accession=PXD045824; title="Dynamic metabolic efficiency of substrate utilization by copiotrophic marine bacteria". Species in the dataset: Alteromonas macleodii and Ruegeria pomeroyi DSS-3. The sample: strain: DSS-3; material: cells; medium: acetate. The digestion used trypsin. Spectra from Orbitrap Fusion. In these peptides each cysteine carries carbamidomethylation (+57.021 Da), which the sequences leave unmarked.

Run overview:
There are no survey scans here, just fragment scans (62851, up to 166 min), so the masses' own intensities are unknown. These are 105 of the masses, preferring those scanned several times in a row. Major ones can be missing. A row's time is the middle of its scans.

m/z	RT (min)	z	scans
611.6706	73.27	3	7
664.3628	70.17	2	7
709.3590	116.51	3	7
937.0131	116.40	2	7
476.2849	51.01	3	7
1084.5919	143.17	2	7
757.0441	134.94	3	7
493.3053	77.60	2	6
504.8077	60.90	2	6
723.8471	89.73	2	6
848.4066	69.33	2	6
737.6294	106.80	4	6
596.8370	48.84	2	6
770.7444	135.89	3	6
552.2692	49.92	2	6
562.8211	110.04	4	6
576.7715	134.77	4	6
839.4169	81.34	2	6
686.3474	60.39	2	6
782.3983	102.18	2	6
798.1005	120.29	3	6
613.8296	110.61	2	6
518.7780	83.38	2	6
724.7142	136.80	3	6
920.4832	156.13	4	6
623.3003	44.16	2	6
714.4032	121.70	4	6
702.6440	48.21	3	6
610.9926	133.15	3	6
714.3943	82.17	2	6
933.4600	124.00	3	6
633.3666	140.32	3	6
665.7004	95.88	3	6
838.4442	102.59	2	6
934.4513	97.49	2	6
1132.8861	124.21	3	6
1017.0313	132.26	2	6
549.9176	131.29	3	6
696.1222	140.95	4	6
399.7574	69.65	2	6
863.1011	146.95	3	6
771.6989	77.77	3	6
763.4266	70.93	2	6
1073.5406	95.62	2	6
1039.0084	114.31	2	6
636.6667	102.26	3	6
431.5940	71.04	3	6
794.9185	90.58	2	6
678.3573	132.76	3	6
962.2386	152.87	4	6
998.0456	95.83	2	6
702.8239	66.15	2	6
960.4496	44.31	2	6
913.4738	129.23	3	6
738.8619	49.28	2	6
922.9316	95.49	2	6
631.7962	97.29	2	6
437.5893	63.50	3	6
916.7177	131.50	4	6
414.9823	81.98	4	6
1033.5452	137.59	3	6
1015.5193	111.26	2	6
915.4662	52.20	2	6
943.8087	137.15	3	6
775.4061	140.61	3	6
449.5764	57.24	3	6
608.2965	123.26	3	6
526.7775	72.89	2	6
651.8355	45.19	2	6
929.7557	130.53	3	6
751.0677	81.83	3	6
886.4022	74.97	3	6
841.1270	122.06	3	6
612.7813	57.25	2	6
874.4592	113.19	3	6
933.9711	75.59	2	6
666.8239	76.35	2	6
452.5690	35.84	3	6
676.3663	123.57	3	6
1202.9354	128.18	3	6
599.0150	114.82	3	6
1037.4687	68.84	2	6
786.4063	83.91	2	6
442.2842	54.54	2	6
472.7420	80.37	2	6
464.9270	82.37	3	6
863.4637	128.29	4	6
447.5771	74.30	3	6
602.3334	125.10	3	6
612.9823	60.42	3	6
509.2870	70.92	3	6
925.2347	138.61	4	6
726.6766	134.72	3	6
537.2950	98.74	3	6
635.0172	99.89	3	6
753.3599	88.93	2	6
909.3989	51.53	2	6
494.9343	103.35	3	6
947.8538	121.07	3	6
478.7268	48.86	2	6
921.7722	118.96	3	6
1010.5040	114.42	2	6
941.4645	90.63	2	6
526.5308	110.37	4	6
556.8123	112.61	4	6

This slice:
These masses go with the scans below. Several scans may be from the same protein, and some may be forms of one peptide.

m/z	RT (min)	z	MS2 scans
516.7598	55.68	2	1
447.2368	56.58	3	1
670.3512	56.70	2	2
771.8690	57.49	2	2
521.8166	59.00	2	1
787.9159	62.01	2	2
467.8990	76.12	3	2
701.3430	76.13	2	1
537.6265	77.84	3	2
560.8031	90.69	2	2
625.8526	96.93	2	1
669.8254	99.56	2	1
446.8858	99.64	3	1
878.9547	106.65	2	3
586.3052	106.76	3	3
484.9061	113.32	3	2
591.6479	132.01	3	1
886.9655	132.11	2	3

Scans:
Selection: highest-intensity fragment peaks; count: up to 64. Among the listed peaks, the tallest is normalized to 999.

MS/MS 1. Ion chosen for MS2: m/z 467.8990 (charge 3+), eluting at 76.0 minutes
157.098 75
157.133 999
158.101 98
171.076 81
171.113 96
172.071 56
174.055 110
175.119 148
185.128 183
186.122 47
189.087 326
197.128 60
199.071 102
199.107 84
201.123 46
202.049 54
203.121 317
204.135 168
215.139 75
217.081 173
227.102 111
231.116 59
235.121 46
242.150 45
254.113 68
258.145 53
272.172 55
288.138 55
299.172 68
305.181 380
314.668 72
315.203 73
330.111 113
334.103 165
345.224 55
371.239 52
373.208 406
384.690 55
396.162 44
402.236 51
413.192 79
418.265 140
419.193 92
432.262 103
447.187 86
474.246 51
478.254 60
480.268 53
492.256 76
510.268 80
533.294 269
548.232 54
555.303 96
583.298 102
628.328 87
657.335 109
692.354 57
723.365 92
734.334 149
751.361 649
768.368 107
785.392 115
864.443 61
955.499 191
Peak assignments:
y3 +PEK	373.208
y4 +H	510.268
y5 +F	657.335
y6 +Q	785.392
y8 +GL	955.499
y8++	478.254
b2 +DT	217.081
b4 +MV	447.187
y2-H2O	258.145
y4-H2O	492.256
y6-NH3	768.368
y6-NH3++	384.690
b2-H2O	199.071
b3-H2O	330.111
a2	189.087
a4	419.193
internal MVG	288.138
internal GLQ	299.172
internal QFH	413.192
Possible sequences:
#1 DTMVGLQFHPEK (0.99)
Protein: Imidazole glycerol phosphate synthase subunit HisH (hisH, Q5LU93)

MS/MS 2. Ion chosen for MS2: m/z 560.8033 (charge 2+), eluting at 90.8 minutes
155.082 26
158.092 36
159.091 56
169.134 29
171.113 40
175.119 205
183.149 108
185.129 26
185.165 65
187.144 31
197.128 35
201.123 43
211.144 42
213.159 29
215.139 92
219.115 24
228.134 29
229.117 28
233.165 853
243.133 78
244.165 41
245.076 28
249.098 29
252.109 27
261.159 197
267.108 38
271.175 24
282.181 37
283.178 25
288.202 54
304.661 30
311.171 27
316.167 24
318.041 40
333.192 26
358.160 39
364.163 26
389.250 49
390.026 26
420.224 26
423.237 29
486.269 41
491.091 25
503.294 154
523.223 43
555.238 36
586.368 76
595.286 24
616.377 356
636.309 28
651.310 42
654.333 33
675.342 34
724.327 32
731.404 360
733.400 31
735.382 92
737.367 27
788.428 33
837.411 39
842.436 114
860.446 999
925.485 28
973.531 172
Peak assignments:
y1 +R	175.119
y2 +L	288.202
y3 +T	389.250
y4 +N	503.294
y5 +L	616.377
y6 +D	731.404
y7 +E	860.446
y8 +L	973.531
b2 +FL	261.159
y1-NH3	158.092
y2-NH3	271.175
y4-NH3	486.269
y7-H2O	842.436
a2	233.165
internal TL-CO	187.144
internal TL-H2O	197.128
internal DL-CO	201.123
internal TL	215.139
internal LN	228.134
internal DL	229.117
internal LE	243.133
internal ED	245.076
internal LED	358.160
Possible sequences:
#1 FLEDLNTLR (0.99)
Protein: Amidase, hydantoinase/carbamoylase family (SPO3304, Q5LNA8)
Probable co-eluting peptide: AAEHNLTPIAVSCHPFASWK (4+), giving y2 333.192, y3 420.224, b5 523.223, b6 636.309, y6 735.382

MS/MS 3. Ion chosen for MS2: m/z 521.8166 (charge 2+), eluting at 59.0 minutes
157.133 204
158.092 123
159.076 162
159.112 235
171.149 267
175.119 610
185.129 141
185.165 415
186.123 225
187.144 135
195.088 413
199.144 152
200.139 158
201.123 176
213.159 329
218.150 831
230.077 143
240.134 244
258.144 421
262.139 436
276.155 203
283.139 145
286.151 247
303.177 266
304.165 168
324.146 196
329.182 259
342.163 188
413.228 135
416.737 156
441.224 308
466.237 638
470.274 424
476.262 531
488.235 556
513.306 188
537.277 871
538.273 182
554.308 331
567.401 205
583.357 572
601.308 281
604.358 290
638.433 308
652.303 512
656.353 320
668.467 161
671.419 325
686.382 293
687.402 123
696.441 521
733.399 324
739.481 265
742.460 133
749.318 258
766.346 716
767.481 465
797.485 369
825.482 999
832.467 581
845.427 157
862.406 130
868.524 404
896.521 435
Peak assignments:
y2 +AK	218.150
b4	470.274
b5 +I	583.357
b6 +L	696.441
b7 +E	825.482
b8 +A	896.521
y2-H2O	200.139
y2-NH3	201.123
y3-H2O	329.182
a7	797.485
a8	868.524
parent-NH3++	513.306
Possible sequences:
#1 RAIEILEAK (0.80)
#2 another sequence or form (0.20)

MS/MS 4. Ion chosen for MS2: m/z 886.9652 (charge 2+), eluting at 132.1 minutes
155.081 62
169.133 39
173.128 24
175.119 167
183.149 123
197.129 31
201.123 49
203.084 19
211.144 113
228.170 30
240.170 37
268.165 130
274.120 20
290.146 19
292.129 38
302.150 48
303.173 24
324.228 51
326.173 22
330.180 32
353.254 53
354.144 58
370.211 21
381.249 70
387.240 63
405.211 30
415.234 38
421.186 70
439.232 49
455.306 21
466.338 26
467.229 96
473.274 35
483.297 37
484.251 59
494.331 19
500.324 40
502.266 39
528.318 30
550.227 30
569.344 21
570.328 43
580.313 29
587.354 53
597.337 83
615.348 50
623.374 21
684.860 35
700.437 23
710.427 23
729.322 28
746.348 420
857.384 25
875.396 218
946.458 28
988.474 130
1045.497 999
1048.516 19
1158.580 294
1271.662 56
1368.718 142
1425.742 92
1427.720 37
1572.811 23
Peak assignments:
y1 +R	175.119
y2 +D	290.146
y3 +M	421.186
y4 +E	550.227
y6 +PV	746.348
y7 +E	875.396
y8 +L	988.474
y9 +G	1045.497
y10 +L	1158.580
y11 +L	1271.662
y12 +P	1368.718
y12++	684.860
y13 +G	1425.742
y14 +F	1572.811
b2 +LS	201.123
b4 +FG	405.211
b5 +P	502.266
b6 +L	615.348
y6-NH3	729.322
y7-H2O	857.384
b3-H2O	330.180
b5-H2O	484.251
b6-H2O	597.337
b7-H2O	710.427
a2	173.128
a6	587.354
internal GP	155.081
internal PV-CO	169.133
internal PL-CO	183.149
internal PV	197.129
internal PL	211.144
internal GPL	268.165
internal SFG-H2O	274.120
internal SFG	292.129
internal FGP	302.150
internal PLL	324.228
internal EPV	326.173
internal GPLL	381.249
internal FGPL	415.234
internal PLLGL	494.331
internal PLLGLE	623.374
Possible sequences:
#1 LSFGPLLGLEPVEMDR (0.99)
Protein: Amidase, hydantoinase/carbamoylase family (SPO3304, Q5LNA8)

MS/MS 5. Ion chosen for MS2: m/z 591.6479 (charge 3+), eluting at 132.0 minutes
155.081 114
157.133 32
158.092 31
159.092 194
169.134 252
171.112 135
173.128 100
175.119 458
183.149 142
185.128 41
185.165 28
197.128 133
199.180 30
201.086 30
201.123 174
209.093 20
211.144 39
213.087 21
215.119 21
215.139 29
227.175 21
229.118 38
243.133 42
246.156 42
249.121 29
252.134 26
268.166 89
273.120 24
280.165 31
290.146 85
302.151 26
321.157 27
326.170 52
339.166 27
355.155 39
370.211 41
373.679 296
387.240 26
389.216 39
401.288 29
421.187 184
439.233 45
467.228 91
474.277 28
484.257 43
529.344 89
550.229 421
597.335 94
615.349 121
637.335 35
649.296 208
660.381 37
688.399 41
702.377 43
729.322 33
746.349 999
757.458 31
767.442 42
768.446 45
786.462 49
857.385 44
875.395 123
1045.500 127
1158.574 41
The same neutral mass as scan 4, in a different charge state and at about the same time. The peaks in common include that scan's y1, y2, y3, y4, y6, y7, y9 and y10.
Peak assignments:
y1 +R	175.119
y2 +D	290.146
y3 +M	421.187
y4 +E	550.229
y5 +V	649.296
y6 +P	746.349
y6++	373.679
y7 +E	875.395
y9 +GL	1045.500
y10 +L	1158.574
b2 +LS	201.123
b6	615.349
y1-NH3	158.092
y2-NH3	273.120
y6-NH3	729.322
y7-H2O	857.385
b5-H2O	484.257
b6-H2O	597.335
b8-H2O	767.442
a2	173.128
internal GP	155.081
internal PV-CO	169.134
internal LG	171.112
internal PL-CO	183.149
internal PV	197.128
internal LL-CO	199.180
internal PL	211.144
internal LE-CO	215.139
internal LL	227.175
internal VE	229.118
internal LE	243.133
internal GPL	268.166
internal FGP	302.151
internal EPV	326.170
Possible sequences:
#1 LSFGPLLGLEPVEMDR (0.99)
Protein: Amidase, hydantoinase/carbamoylase family (SPO3304, Q5LNA8)

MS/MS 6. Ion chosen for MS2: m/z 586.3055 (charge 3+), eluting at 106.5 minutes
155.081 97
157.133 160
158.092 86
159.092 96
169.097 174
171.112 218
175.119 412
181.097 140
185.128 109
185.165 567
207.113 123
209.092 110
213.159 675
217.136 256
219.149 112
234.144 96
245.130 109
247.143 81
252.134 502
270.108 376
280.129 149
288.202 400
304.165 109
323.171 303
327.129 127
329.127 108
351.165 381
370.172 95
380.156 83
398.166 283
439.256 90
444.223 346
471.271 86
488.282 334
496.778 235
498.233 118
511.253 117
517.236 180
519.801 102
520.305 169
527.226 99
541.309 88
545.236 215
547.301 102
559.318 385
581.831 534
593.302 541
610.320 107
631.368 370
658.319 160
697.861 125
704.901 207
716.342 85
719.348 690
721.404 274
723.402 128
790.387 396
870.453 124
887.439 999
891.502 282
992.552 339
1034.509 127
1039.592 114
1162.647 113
Peak assignments:
y1 +R	175.119
y2 +L	288.202
y4 +AE	488.282
y5 +A	559.318
y6 +C	719.348
y7 +A	790.387
y8 +P	887.439
y8++	444.223
y9 +F	1034.509
y14++	716.342
b2 +LV	213.159
b8	723.402
y1-NH3	158.092
y5-H2O	541.309
a2	185.165
internal PGD	270.108
internal PGDG	327.129
internal PAC	329.127
internal PGDGA	398.166
internal PGDGAF	545.236
Possible sequences:
#1 LVLPGDGAFPACAAELR (0.99)
Protein: Imidazole glycerol phosphate synthase subunit HisH (hisH, Q5LU93)

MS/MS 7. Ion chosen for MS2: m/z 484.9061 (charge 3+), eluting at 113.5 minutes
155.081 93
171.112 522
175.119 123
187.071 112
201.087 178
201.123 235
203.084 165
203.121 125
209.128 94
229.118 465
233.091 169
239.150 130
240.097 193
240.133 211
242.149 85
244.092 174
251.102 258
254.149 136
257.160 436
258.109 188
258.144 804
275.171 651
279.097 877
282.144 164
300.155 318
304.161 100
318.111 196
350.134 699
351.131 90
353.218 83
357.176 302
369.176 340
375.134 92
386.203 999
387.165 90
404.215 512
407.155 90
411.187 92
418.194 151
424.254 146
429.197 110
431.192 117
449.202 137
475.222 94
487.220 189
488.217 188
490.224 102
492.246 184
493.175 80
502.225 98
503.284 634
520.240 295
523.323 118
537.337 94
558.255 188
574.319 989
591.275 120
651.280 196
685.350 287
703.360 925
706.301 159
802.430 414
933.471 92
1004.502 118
Peak assignments:
y2 +QK	275.171
y3 +E	404.215
y4 +V	503.284
y5 +A	574.319
y6 +E	703.360
y7 +V	802.430
y8 +M	933.471
y9 +A	1004.502
b2 +GL	171.112
b4 +YD	449.202
b5 +A	520.240
b6 +M	651.280
y2-H2O	257.160
y2-NH3	258.144
y3-H2O	386.203
y6-H2O	685.350
b4-H2O	431.192
b5-H2O	502.225
a5	492.246
internal DA	187.071
internal EA	201.087
internal VE-CO	201.123
internal AM	203.084
internal VE	229.118
internal EQ-H2O	240.097
internal YD-CO	251.102
internal EQ	258.109
internal YD	279.097
internal VEA-H2O	282.144
internal VEA	300.155
internal DAM	318.111
internal YDA	350.134
internal VEQ	357.176
internal EAVE	429.197
Possible sequences:
#1 GLYDAMVEAVEQK (0.99)
Protein: Imidazole glycerol phosphate synthase subunit HisH (hisH, Q5LU93)
Probable co-eluting peptide: VPALAALLDTGEER (3+), giving y1 175.119, y2 304.161, y4 490.224, b6 523.323, y5 591.275, y6 706.301

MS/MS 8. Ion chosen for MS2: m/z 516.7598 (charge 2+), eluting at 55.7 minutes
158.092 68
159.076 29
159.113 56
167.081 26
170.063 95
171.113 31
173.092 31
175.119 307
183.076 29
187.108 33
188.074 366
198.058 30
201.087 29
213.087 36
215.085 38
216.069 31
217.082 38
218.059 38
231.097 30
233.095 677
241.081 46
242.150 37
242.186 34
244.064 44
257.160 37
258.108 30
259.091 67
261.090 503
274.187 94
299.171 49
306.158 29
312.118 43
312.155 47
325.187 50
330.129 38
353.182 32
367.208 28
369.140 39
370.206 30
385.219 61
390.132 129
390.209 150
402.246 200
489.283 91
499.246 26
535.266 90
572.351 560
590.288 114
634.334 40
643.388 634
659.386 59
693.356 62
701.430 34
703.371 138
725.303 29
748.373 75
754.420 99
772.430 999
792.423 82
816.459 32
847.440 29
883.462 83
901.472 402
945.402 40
Peak assignments:
y1 +R	175.119
y2 +V	274.187
y3 +Q	402.246
y5 +GL	572.351
y6 +A	643.388
y7 +E	772.430
y8 +E	901.472
b2 +ME	261.090
b3 +E	390.132
y1-NH3	158.092
y2-NH3	257.160
y3-NH3	385.219
y7-H2O	754.420
y8-H2O	883.462
a2	233.095
internal GL	171.113
internal EA-CO	173.092
internal EA-H2O	183.076
internal EA	201.087
internal EE-CO	231.097
internal EE-H2O	241.081
internal LQ	242.150
internal EAG	258.108
internal EE	259.091
internal GLQ	299.171
internal EEA-H2O	312.118
internal EEA	330.129
internal AGLQ	370.206
Possible sequences:
#1 MEEAGLQVR (0.99)
Protein: Amidase, hydantoinase/carbamoylase family (SPO3304, Q5LNA8)

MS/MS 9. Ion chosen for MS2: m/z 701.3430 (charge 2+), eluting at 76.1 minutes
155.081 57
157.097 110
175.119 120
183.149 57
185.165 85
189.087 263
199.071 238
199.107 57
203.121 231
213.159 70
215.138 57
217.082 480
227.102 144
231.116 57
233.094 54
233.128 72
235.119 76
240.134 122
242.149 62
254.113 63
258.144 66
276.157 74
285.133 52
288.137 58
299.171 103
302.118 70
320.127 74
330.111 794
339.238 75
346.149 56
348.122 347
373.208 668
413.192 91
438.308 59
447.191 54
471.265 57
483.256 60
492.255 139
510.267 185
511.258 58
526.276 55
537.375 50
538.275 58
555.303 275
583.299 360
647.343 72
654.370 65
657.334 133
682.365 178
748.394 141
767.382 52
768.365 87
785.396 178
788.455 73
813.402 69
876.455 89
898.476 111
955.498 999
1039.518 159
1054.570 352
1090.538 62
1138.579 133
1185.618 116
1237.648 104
The same neutral mass as scan 1, in a different charge state and at about the same time. Shared peaks include scan 1's b2, b4, y3, y4, y5, y6 and y8.
Peak assignments:
y2 +EK	276.157
y3 +P	373.208
y4 +H	510.267
y5 +F	657.334
y6 +Q	785.396
y7 +L	898.476
y8 +G	955.498
y9 +V	1054.570
y10 +M	1185.618
b2 +DT	217.082
b3 +M	348.122
b4 +V	447.191
y2-H2O	258.144
y4-H2O	492.255
y6-H2O	767.382
y6-NH3	768.365
b2-H2O	199.071
b3-H2O	330.111
a2	189.087
a3	320.127
internal VG	157.097
internal PE-CO	199.107
internal MV-CO	203.121
internal PE	227.102
internal MV	231.116
internal TM	233.094
internal HP	235.119
internal LQ	242.149
internal FH	285.133
internal MVG	288.137
internal GLQ	299.171
internal QFH	413.192
internal LQFH	526.276
Possible sequences:
#1 DTMVGLQFHPEK (0.99)
Protein: Imidazole glycerol phosphate synthase subunit HisH (hisH, Q5LU93)
Probable co-eluting peptide: EKDGVPLKVVYQTSTNAVR (3+), giving y1 175.119, y6 647.343, y7 748.394, y8 876.455, y9 1039.518, y10 1138.579, y11 1237.648

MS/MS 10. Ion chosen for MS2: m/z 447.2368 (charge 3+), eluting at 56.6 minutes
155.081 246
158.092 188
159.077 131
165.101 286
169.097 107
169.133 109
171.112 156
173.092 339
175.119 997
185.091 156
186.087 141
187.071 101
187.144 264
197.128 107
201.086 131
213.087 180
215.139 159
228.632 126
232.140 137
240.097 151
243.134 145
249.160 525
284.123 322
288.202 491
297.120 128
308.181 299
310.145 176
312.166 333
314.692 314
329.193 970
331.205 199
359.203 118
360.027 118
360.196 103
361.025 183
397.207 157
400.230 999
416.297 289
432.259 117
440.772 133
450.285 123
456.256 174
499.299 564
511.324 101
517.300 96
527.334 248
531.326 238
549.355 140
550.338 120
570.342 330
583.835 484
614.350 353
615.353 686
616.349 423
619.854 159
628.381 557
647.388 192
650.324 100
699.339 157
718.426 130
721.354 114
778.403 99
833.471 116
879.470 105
Peak assignments:
y1 +R	175.119
y2 +G	232.140
y3 +P	329.193
y3++	165.101
y4 +A	400.230
y5 +V	499.299
y1-NH3	158.092
y3-NH3	312.166
Possible sequences:
#1 AALEQGAEAVAPGR (0.90)
Protein: Amidase, hydantoinase/carbamoylase family (SPO3304, Q5LNA8)

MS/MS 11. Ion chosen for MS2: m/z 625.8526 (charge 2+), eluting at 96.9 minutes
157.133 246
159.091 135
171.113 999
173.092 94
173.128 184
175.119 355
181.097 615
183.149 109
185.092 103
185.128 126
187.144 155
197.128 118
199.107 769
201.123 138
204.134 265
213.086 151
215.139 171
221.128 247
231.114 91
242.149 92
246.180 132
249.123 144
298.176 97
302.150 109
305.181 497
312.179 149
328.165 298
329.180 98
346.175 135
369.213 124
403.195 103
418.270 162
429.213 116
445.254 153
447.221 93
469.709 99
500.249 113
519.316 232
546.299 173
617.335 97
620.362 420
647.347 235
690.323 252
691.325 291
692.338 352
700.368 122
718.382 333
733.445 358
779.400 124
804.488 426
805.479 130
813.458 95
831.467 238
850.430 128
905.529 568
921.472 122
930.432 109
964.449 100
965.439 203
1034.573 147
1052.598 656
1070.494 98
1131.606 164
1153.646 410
Peak assignments:
y2 +GK	204.134
y3 +T	305.181
y4 +L	418.270
y5 +T	519.316
y6 +T	620.362
y7 +L	733.445
y8 +A	804.488
y9 +T	905.529
y10 +F	1052.598
y11 +T	1153.646
b2 +PT	199.107
b3 +F	346.175
b4 +T	447.221
b2-H2O	181.097
b3-H2O	328.165
b4-H2O	429.213
b5-H2O	500.249
a2	171.113
parent-NH3++	617.335
internal AL-CO	157.133
internal TA	173.092
internal AL	185.128
internal LT-CO	187.144
internal LT-H2O	197.128
internal LT	215.139
internal TF-CO	221.128
internal TF-H2O	231.114
internal TF	249.123
Possible sequences:
#1 PTFTALTTLTGK (0.99)
Protein: Ribosomal protein L11 methyltransferase (prmA, Q5LNT3)

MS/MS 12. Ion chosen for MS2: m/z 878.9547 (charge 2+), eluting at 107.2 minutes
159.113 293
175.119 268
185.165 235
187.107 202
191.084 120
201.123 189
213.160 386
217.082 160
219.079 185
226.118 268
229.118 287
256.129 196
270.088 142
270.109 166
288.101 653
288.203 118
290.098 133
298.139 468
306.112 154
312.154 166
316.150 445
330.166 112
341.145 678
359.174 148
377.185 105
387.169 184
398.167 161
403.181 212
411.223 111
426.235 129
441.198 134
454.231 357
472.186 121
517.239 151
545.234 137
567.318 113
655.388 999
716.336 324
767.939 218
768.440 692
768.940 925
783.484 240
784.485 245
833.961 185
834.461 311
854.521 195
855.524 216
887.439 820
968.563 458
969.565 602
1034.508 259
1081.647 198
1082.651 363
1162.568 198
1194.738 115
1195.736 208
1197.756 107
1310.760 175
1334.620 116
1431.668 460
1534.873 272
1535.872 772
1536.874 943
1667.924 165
The same neutral mass as scan 6, at another charge. The peaks in common include scan 6's b2, y1, y2, y8, y9 and y14++.
Peak assignments:
y1 +R	175.119
y2 +L	288.203
y8	887.439
y9 +F	1034.508
y11 +GA	1162.568
y13 +GD	1334.620
y14 +P	1431.668
y14++	716.336
b2 +LV	213.160
a2	185.165
Possible sequences:
#1 LVLPGDGAFPACAAELR (0.99)
Protein: Imidazole glycerol phosphate synthase subunit HisH (hisH, Q5LU93)

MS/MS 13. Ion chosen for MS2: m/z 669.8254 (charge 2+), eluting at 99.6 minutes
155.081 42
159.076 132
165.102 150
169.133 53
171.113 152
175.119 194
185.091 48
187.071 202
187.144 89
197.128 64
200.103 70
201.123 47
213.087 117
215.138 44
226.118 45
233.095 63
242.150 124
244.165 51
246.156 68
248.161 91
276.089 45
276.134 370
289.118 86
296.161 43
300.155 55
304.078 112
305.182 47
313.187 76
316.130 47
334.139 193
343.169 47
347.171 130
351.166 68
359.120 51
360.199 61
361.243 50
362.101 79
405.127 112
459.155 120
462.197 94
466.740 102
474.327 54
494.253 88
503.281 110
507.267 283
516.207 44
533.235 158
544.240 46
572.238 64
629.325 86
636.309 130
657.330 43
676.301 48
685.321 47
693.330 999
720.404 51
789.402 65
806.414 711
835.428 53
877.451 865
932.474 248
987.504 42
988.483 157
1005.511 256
Peak assignments:
y1 +R	175.119
y2 +A	246.156
y3 +N	360.199
y4 +F	507.267
y5 +E	636.309
y6 +G	693.330
y6++	347.171
y7 +L	806.414
y8 +A	877.451
y9 +Q	1005.511
b2 +DA	187.071
b3 +F	334.139
b4 +Q	462.197
b5 +A	533.235
y3-NH3	343.169
y6-NH3	676.301
y9-H2O	987.504
y9-NH3	988.483
y9-H2O++	494.253
b3-H2O	316.130
b5-NH3	516.207
a2	159.076
internal LG	171.113
internal QA	200.103
internal ALG	242.150
internal FQ	276.134
internal LGE	300.155
internal QAL	313.187
Possible sequences:
#1 DAFQALGEFNAR (0.99)
Protein: Amidase, hydantoinase/carbamoylase family (SPO3304, Q5LNA8)

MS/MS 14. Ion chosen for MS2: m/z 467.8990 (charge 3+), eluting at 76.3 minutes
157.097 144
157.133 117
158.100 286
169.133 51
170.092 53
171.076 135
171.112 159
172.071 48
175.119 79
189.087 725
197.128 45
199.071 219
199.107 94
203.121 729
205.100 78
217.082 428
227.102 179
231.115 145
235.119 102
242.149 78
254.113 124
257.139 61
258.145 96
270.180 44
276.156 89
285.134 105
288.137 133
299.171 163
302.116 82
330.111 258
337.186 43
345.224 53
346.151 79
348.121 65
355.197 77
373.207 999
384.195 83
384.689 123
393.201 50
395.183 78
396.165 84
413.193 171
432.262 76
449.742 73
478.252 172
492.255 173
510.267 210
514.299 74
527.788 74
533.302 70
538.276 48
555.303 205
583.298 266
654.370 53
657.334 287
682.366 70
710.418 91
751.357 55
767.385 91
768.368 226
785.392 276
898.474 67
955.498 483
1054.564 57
Same precursor as scan 1 and at about the same time. The peaks in common include scan 1's b2, y3, y4, y5, y6, y8 and y8++.
Peak assignments:
y2 +EK	276.156
y3 +P	373.207
y4 +H	510.267
y5 +F	657.334
y6 +Q	785.392
y6++	393.201
y7 +L	898.474
y7++	449.742
y8 +G	955.498
y8++	478.252
y9 +V	1054.564
y9++	527.788
b2 +DT	217.082
b3 +M	348.121
y2-H2O	258.145
y3-H2O	355.197
y4-H2O	492.255
y6-H2O	767.385
y6-NH3	768.368
y6-H2O++	384.195
y6-NH3++	384.689
b2-H2O	199.071
b3-H2O	330.111
a2	189.087
internal VG	157.097
internal GL	171.112
internal PE-CO	199.107
internal MV-CO	203.121
internal PE	227.102
internal MV	231.115
internal HP	235.119
internal LQ	242.149
internal FH-CO	257.139
internal VGL	270.180
internal FH	285.134
internal MVG	288.137
internal GLQ	299.171
internal QFH	413.193
Possible sequences:
#1 DTMVGLQFHPEK (0.99)
Protein: Imidazole glycerol phosphate synthase subunit HisH (hisH, Q5LU93)

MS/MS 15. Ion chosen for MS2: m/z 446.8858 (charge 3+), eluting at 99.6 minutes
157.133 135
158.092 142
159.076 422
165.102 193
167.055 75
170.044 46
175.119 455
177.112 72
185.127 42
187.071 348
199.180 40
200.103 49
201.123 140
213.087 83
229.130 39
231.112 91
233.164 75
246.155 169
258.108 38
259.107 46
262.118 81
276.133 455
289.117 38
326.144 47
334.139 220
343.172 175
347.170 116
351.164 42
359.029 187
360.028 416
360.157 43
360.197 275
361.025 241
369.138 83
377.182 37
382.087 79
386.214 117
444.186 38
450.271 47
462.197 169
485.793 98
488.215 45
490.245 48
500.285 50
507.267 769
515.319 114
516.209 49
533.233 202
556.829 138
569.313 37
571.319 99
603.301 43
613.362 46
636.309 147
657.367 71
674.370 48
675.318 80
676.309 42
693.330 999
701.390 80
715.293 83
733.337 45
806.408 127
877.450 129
Same neutral mass as scan 13, in a different charge state and at about the same time. The peaks in common include that scan's y2, y3, y4, y5, y6, y6++, y7 and y8.
Peak assignments:
y1 +R	175.119
y2 +A	246.155
y3 +N	360.197
y4 +F	507.267
y5 +E	636.309
y6 +G	693.330
y6++	347.170
y7 +L	806.408
y8 +A	877.450
b2 +DA	187.071
b3 +F	334.139
b4 +Q	462.197
b5 +A	533.233
y1-NH3	158.092
y2-NH3	229.130
y3-NH3	343.172
y6-H2O	675.318
y6-NH3	676.309
y11-H2O++	603.301
b4-H2O	444.186
b5-NH3	516.209
a2	159.076
internal AL-CO	157.133
internal AL	185.127
internal QA	200.103
internal FN	262.118
internal FQ	276.133
Possible sequences:
#1 DAFQALGEFNAR (0.99)
Protein: Amidase, hydantoinase/carbamoylase family (SPO3304, Q5LNA8)

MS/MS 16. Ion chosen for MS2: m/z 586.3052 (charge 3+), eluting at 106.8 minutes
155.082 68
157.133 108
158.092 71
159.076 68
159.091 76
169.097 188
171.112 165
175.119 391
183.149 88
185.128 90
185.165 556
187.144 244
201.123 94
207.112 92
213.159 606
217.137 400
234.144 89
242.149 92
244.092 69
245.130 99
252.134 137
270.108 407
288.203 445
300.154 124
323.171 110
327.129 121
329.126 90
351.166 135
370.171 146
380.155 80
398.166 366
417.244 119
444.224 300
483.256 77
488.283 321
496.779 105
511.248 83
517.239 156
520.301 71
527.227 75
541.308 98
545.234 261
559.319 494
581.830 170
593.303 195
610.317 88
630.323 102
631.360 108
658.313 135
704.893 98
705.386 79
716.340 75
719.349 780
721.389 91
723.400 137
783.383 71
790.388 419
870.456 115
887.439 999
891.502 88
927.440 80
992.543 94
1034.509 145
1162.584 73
The same precursor as scan 6 and at about the same time. Recurring here: that scan's y4, y5, y6, y7, y8, y8++, y9 and y14++.
Peak assignments:
y1 +R	175.119
y2 +L	288.203
y3 +E	417.244
y4 +A	488.283
y5 +A	559.319
y6 +C	719.349
y7 +A	790.388
y8 +P	887.439
y8++	444.224
y9 +F	1034.509
y14++	716.340
b2 +LV	213.159
b8	723.400
y1-NH3	158.092
y5-H2O	541.308
b8-H2O	705.386
a2	185.165
internal PG	155.082
internal PA	169.097
internal DGA	244.092
internal FP	245.130
internal PGD	270.108
internal PGDG	327.129
internal PAC	329.126
internal PGDGA	398.166
internal PGDGAF	545.234
Possible sequences:
#1 LVLPGDGAFPACAAELR (0.99)
Protein: Imidazole glycerol phosphate synthase subunit HisH (hisH, Q5LU93)

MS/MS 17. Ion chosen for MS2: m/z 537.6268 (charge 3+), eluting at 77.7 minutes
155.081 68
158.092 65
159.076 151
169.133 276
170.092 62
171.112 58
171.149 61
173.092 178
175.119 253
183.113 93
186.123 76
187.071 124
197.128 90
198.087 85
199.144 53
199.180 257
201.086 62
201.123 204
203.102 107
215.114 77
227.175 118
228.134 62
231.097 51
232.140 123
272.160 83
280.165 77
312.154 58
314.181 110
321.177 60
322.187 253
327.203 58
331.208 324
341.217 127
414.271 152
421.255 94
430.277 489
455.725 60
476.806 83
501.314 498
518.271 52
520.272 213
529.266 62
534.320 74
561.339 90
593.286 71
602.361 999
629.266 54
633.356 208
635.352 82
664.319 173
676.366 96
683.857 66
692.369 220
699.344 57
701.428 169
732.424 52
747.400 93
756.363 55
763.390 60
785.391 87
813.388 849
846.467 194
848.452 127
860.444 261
Peak assignments:
y1 +R	175.119
y2 +G	232.140
y3 +V	331.208
y4 +V	430.277
y5 +A	501.314
y6 +T	602.361
y7 +V	701.428
b3 +LAH	322.187
b4 +V	421.255
b6 +DY	699.344
b7 +G	756.363
b8 +G	813.388
b9++ +P	455.725
y1-NH3	158.092
y2-NH3	215.114
y3-NH3	314.181
b5-H2O	518.271
a8	785.391
internal GP	155.081
internal PV-CO	169.133
internal AV	171.112
internal VV-CO	171.149
internal TA	173.092
internal VT-H2O	183.113
internal PV	197.128
internal VV	199.144
internal VT	201.123
internal VTA	272.160
internal AVVG	327.203
Possible sequences:
#1 LAHVDYGGPVTAVVGR (0.99)
Protein: Imidazole glycerol phosphate synthase subunit HisH (hisH, Q5LU93)

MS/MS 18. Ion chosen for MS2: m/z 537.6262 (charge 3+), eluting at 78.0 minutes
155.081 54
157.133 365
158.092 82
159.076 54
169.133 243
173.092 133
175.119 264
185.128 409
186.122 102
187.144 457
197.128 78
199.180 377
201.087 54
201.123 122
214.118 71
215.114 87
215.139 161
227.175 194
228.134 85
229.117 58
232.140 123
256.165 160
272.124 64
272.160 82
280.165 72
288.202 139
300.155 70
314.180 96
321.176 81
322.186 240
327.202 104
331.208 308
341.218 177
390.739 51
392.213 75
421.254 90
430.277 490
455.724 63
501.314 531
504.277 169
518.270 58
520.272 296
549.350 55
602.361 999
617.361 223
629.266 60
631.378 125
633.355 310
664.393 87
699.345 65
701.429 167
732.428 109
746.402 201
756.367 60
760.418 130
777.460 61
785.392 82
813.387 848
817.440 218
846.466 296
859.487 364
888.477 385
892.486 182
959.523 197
The same precursor as scan 17 and at about the same time. Recurring here: that scan's b9++, y1, y2, y3, y4, y5, y6 and y7.
Peak assignments:
y1 +R	175.119
y2 +G	232.140
y3 +V	331.208
y4 +V	430.277
y5 +A	501.314
y6 +T	602.361
y7 +V	701.429
b2 +LA	185.128
b3 +H	322.186
b4 +V	421.254
b6 +DY	699.345
b7 +G	756.367
b8 +G	813.387
b9++ +P	455.724
y1-NH3	158.092
y2-NH3	215.114
y3-NH3	314.180
y8-H2O++	390.739
b5-H2O	518.270
a2	157.133
a8	785.392
internal GP	155.081
internal PV-CO	169.133
internal TA	173.092
internal PV	197.128
internal VT	201.123
internal VTA	272.160
Possible sequences:
#1 LAHVDYGGPVTAVVGR (0.99)
Protein: Imidazole glycerol phosphate synthase subunit HisH (hisH, Q5LU93)
Probable co-eluting peptide: LAAAELSELR (2+), giving b3 256.165, y2 288.202, b4 327.202, y4 504.277, y5 617.361, y6 746.402, y7 817.440, y8 888.477

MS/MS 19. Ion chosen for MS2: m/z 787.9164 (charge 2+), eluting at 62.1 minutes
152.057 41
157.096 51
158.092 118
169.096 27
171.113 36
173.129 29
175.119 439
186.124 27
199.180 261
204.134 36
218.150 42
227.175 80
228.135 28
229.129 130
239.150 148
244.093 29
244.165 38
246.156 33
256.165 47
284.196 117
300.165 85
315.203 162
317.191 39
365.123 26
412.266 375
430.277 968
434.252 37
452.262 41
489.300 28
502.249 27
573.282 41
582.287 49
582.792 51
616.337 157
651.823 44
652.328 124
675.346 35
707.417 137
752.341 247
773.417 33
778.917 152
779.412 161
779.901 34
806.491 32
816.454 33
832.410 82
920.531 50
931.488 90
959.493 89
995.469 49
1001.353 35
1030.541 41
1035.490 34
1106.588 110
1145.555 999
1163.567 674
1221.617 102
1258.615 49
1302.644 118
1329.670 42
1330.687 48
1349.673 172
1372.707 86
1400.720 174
Peak assignments:
y1 +R	175.119
y2 +A	246.156
y3 +A	317.191
y4 +I	430.277
y6 +AD	616.337
y8 +SE	832.410
y9 +Y	995.469
y11 +PA	1163.567
y11++	582.287
b2 +GV	157.096
b3 +V	256.165
b4 +R	412.266
b9	959.493
b11 +AD	1145.555
b11++	573.282
b13 +IA	1329.670
b14 +A	1400.720
y1-NH3	158.092
y2-NH3	229.129
y3-NH3	300.165
y12-NH3	1302.644
y12-NH3++	651.823
parent-H2O++	778.917
internal PA	169.096
y11++ 13C	582.792
parent-H2O++ 13C	779.412
Possible sequences:
#1 GVVRPAYSEADIAAR (0.99)
Protein: Amidase, hydantoinase/carbamoylase family (SPO3304, Q5LNA8)
Probable co-eluting peptide: LIGADGENVGVVHPAK (2+), giving y2 218.150, b2 227.175, b3 284.196, y3 315.203, y4 452.262, y7 707.417, y8 806.491, y9 920.531, y11 1106.588, y12 1221.617, y14 1349.673

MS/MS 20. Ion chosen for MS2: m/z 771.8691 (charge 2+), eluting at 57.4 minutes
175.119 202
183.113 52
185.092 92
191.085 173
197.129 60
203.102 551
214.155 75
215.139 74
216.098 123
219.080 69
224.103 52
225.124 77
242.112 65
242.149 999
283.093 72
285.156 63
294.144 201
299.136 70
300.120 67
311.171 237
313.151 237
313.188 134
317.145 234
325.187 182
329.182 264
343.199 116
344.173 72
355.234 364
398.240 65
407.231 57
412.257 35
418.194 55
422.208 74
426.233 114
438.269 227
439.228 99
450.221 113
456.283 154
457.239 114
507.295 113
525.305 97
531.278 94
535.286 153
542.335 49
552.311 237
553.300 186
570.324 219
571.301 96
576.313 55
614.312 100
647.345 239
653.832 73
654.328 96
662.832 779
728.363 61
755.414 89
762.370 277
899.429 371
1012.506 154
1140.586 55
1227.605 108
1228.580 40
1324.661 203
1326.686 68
Peak assignments:
y1 +R	175.119
y5	576.313
y6 +A	647.345
y7 +D	762.370
y8 +H	899.429
y8++	450.221
y9 +L	1012.506
y11 +GA	1140.586
y12 +S	1227.605
y12++	614.312
y13 +P	1324.661
y13++	662.832
y14++ +M	728.363
b2 +SM	219.080
y13-H2O++	653.832
y13-NH3++	654.328
a2	191.085
internal SGA	216.098
internal PSG-H2O	224.103
internal PSG	242.112
internal GAL	242.149
internal PSGA	313.151
internal SGAL	329.182
internal PSGAL	426.233
Possible sequences:
#1 SMPSGALHDATNVSR (0.99)
Protein: Amidase, hydantoinase/carbamoylase family (SPO3304, Q5LNA8)

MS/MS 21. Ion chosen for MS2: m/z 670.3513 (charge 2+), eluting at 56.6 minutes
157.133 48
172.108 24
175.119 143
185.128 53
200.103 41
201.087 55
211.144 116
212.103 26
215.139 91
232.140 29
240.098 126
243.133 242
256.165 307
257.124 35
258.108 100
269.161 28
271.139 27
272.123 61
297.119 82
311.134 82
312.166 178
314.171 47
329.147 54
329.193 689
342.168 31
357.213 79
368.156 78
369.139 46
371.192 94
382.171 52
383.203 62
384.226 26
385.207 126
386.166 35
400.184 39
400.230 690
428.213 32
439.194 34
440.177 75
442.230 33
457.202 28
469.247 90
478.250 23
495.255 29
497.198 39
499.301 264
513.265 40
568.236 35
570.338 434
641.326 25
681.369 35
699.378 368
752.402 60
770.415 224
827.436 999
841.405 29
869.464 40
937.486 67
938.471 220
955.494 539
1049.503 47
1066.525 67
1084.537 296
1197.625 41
The same neutral mass as scan 10, at another charge and at about the same time. Shared peaks include that scan's y1, y2, y3, y4 and y5.
Peak assignments:
y1 +R	175.119
y2 +G	232.140
y3 +P	329.193
y4 +A	400.230
y5 +V	499.301
y6 +A	570.338
y7 +E	699.378
y8 +A	770.415
y9 +G	827.436
y10 +Q	955.494
y10++	478.250
y11 +E	1084.537
y12 +L	1197.625
b3 +AAL	256.165
b4 +E	385.207
b5 +Q	513.265
b7 +GA	641.326
b9 +EA	841.405
y3-NH3	312.166
y4-NH3	383.203
y7-H2O	681.369
y8-H2O	752.402
y10-H2O	937.486
y10-NH3	938.471
y10-H2O++	469.247
y11-H2O	1066.525
b5-H2O	495.255
a4	357.213
internal AL-CO	157.133
internal AL	185.128
internal AE	201.087
internal LE-CO	215.139
internal EQ-H2O	240.098
internal LE	243.133
internal QGA	257.124
internal EQ	258.108
internal AEA	272.123
internal ALE	314.171
internal GAEA	329.147
internal LEQ	371.192
internal EQGA	386.166
internal LEQG	428.213
internal ALEQ	442.230
Possible sequences:
#1 AALEQGAEAVAPGR (0.99)
Protein: Amidase, hydantoinase/carbamoylase family (SPO3304, Q5LNA8)

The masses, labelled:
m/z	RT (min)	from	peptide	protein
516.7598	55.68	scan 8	MEEAGLQVR	Amidase, hydantoinase/carbamoylase family (Q5LNA8)
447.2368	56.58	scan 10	AALEQGAEAVAPGR	Amidase, hydantoinase/carbamoylase family (Q5LNA8)
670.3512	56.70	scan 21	AALEQGAEAVAPGR	Amidase, hydantoinase/carbamoylase family (Q5LNA8)
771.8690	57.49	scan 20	SMPSGALHDATNVSR	Amidase, hydantoinase/carbamoylase family (Q5LNA8)
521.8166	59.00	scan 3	RAIEILEAK (uncertain)	-
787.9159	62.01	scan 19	GVVRPAYSEADIAAR	Amidase, hydantoinase/carbamoylase family (Q5LNA8)
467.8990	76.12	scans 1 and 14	DTMVGLQFHPEK	hisH
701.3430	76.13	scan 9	DTMVGLQFHPEK	hisH
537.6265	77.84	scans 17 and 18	LAHVDYGGPVTAVVGR	hisH
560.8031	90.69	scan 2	FLEDLNTLR	Amidase, hydantoinase/carbamoylase family (Q5LNA8)
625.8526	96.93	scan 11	PTFTALTTLTGK	prmA
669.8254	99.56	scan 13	DAFQALGEFNAR	Amidase, hydantoinase/carbamoylase family (Q5LNA8)
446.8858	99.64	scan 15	DAFQALGEFNAR	Amidase, hydantoinase/carbamoylase family (Q5LNA8)
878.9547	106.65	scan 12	LVLPGDGAFPACAAELR	hisH
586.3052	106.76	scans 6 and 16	LVLPGDGAFPACAAELR	hisH
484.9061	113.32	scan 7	GLYDAMVEAVEQK	hisH
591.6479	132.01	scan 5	LSFGPLLGLEPVEMDR	Amidase, hydantoinase/carbamoylase family (Q5LNA8)
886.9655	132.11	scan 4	LSFGPLLGLEPVEMDR	Amidase, hydantoinase/carbamoylase family (Q5LNA8)

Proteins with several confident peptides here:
- Scans 1, 6, 7, 9, 12, 14, 16, 17 and 18: 4 peptides of Imidazole glycerol phosphate synthase subunit HisH (hisH, Q5LU93). These scans cover residues 47-63, 67-79 and 168-195 of its 212 residues.
- Scans 2, 4, 5, 8, 10, 13, 15, 19, 20 and 21: 7 peptides of Amidase, hydantoinase/carbamoylase family (SPO3304, Q5LNA8). These scans cover residues 8-16, 26-40, 47-55, 221-232, 302-317, 321-334 and 337-351 of its 394 residues.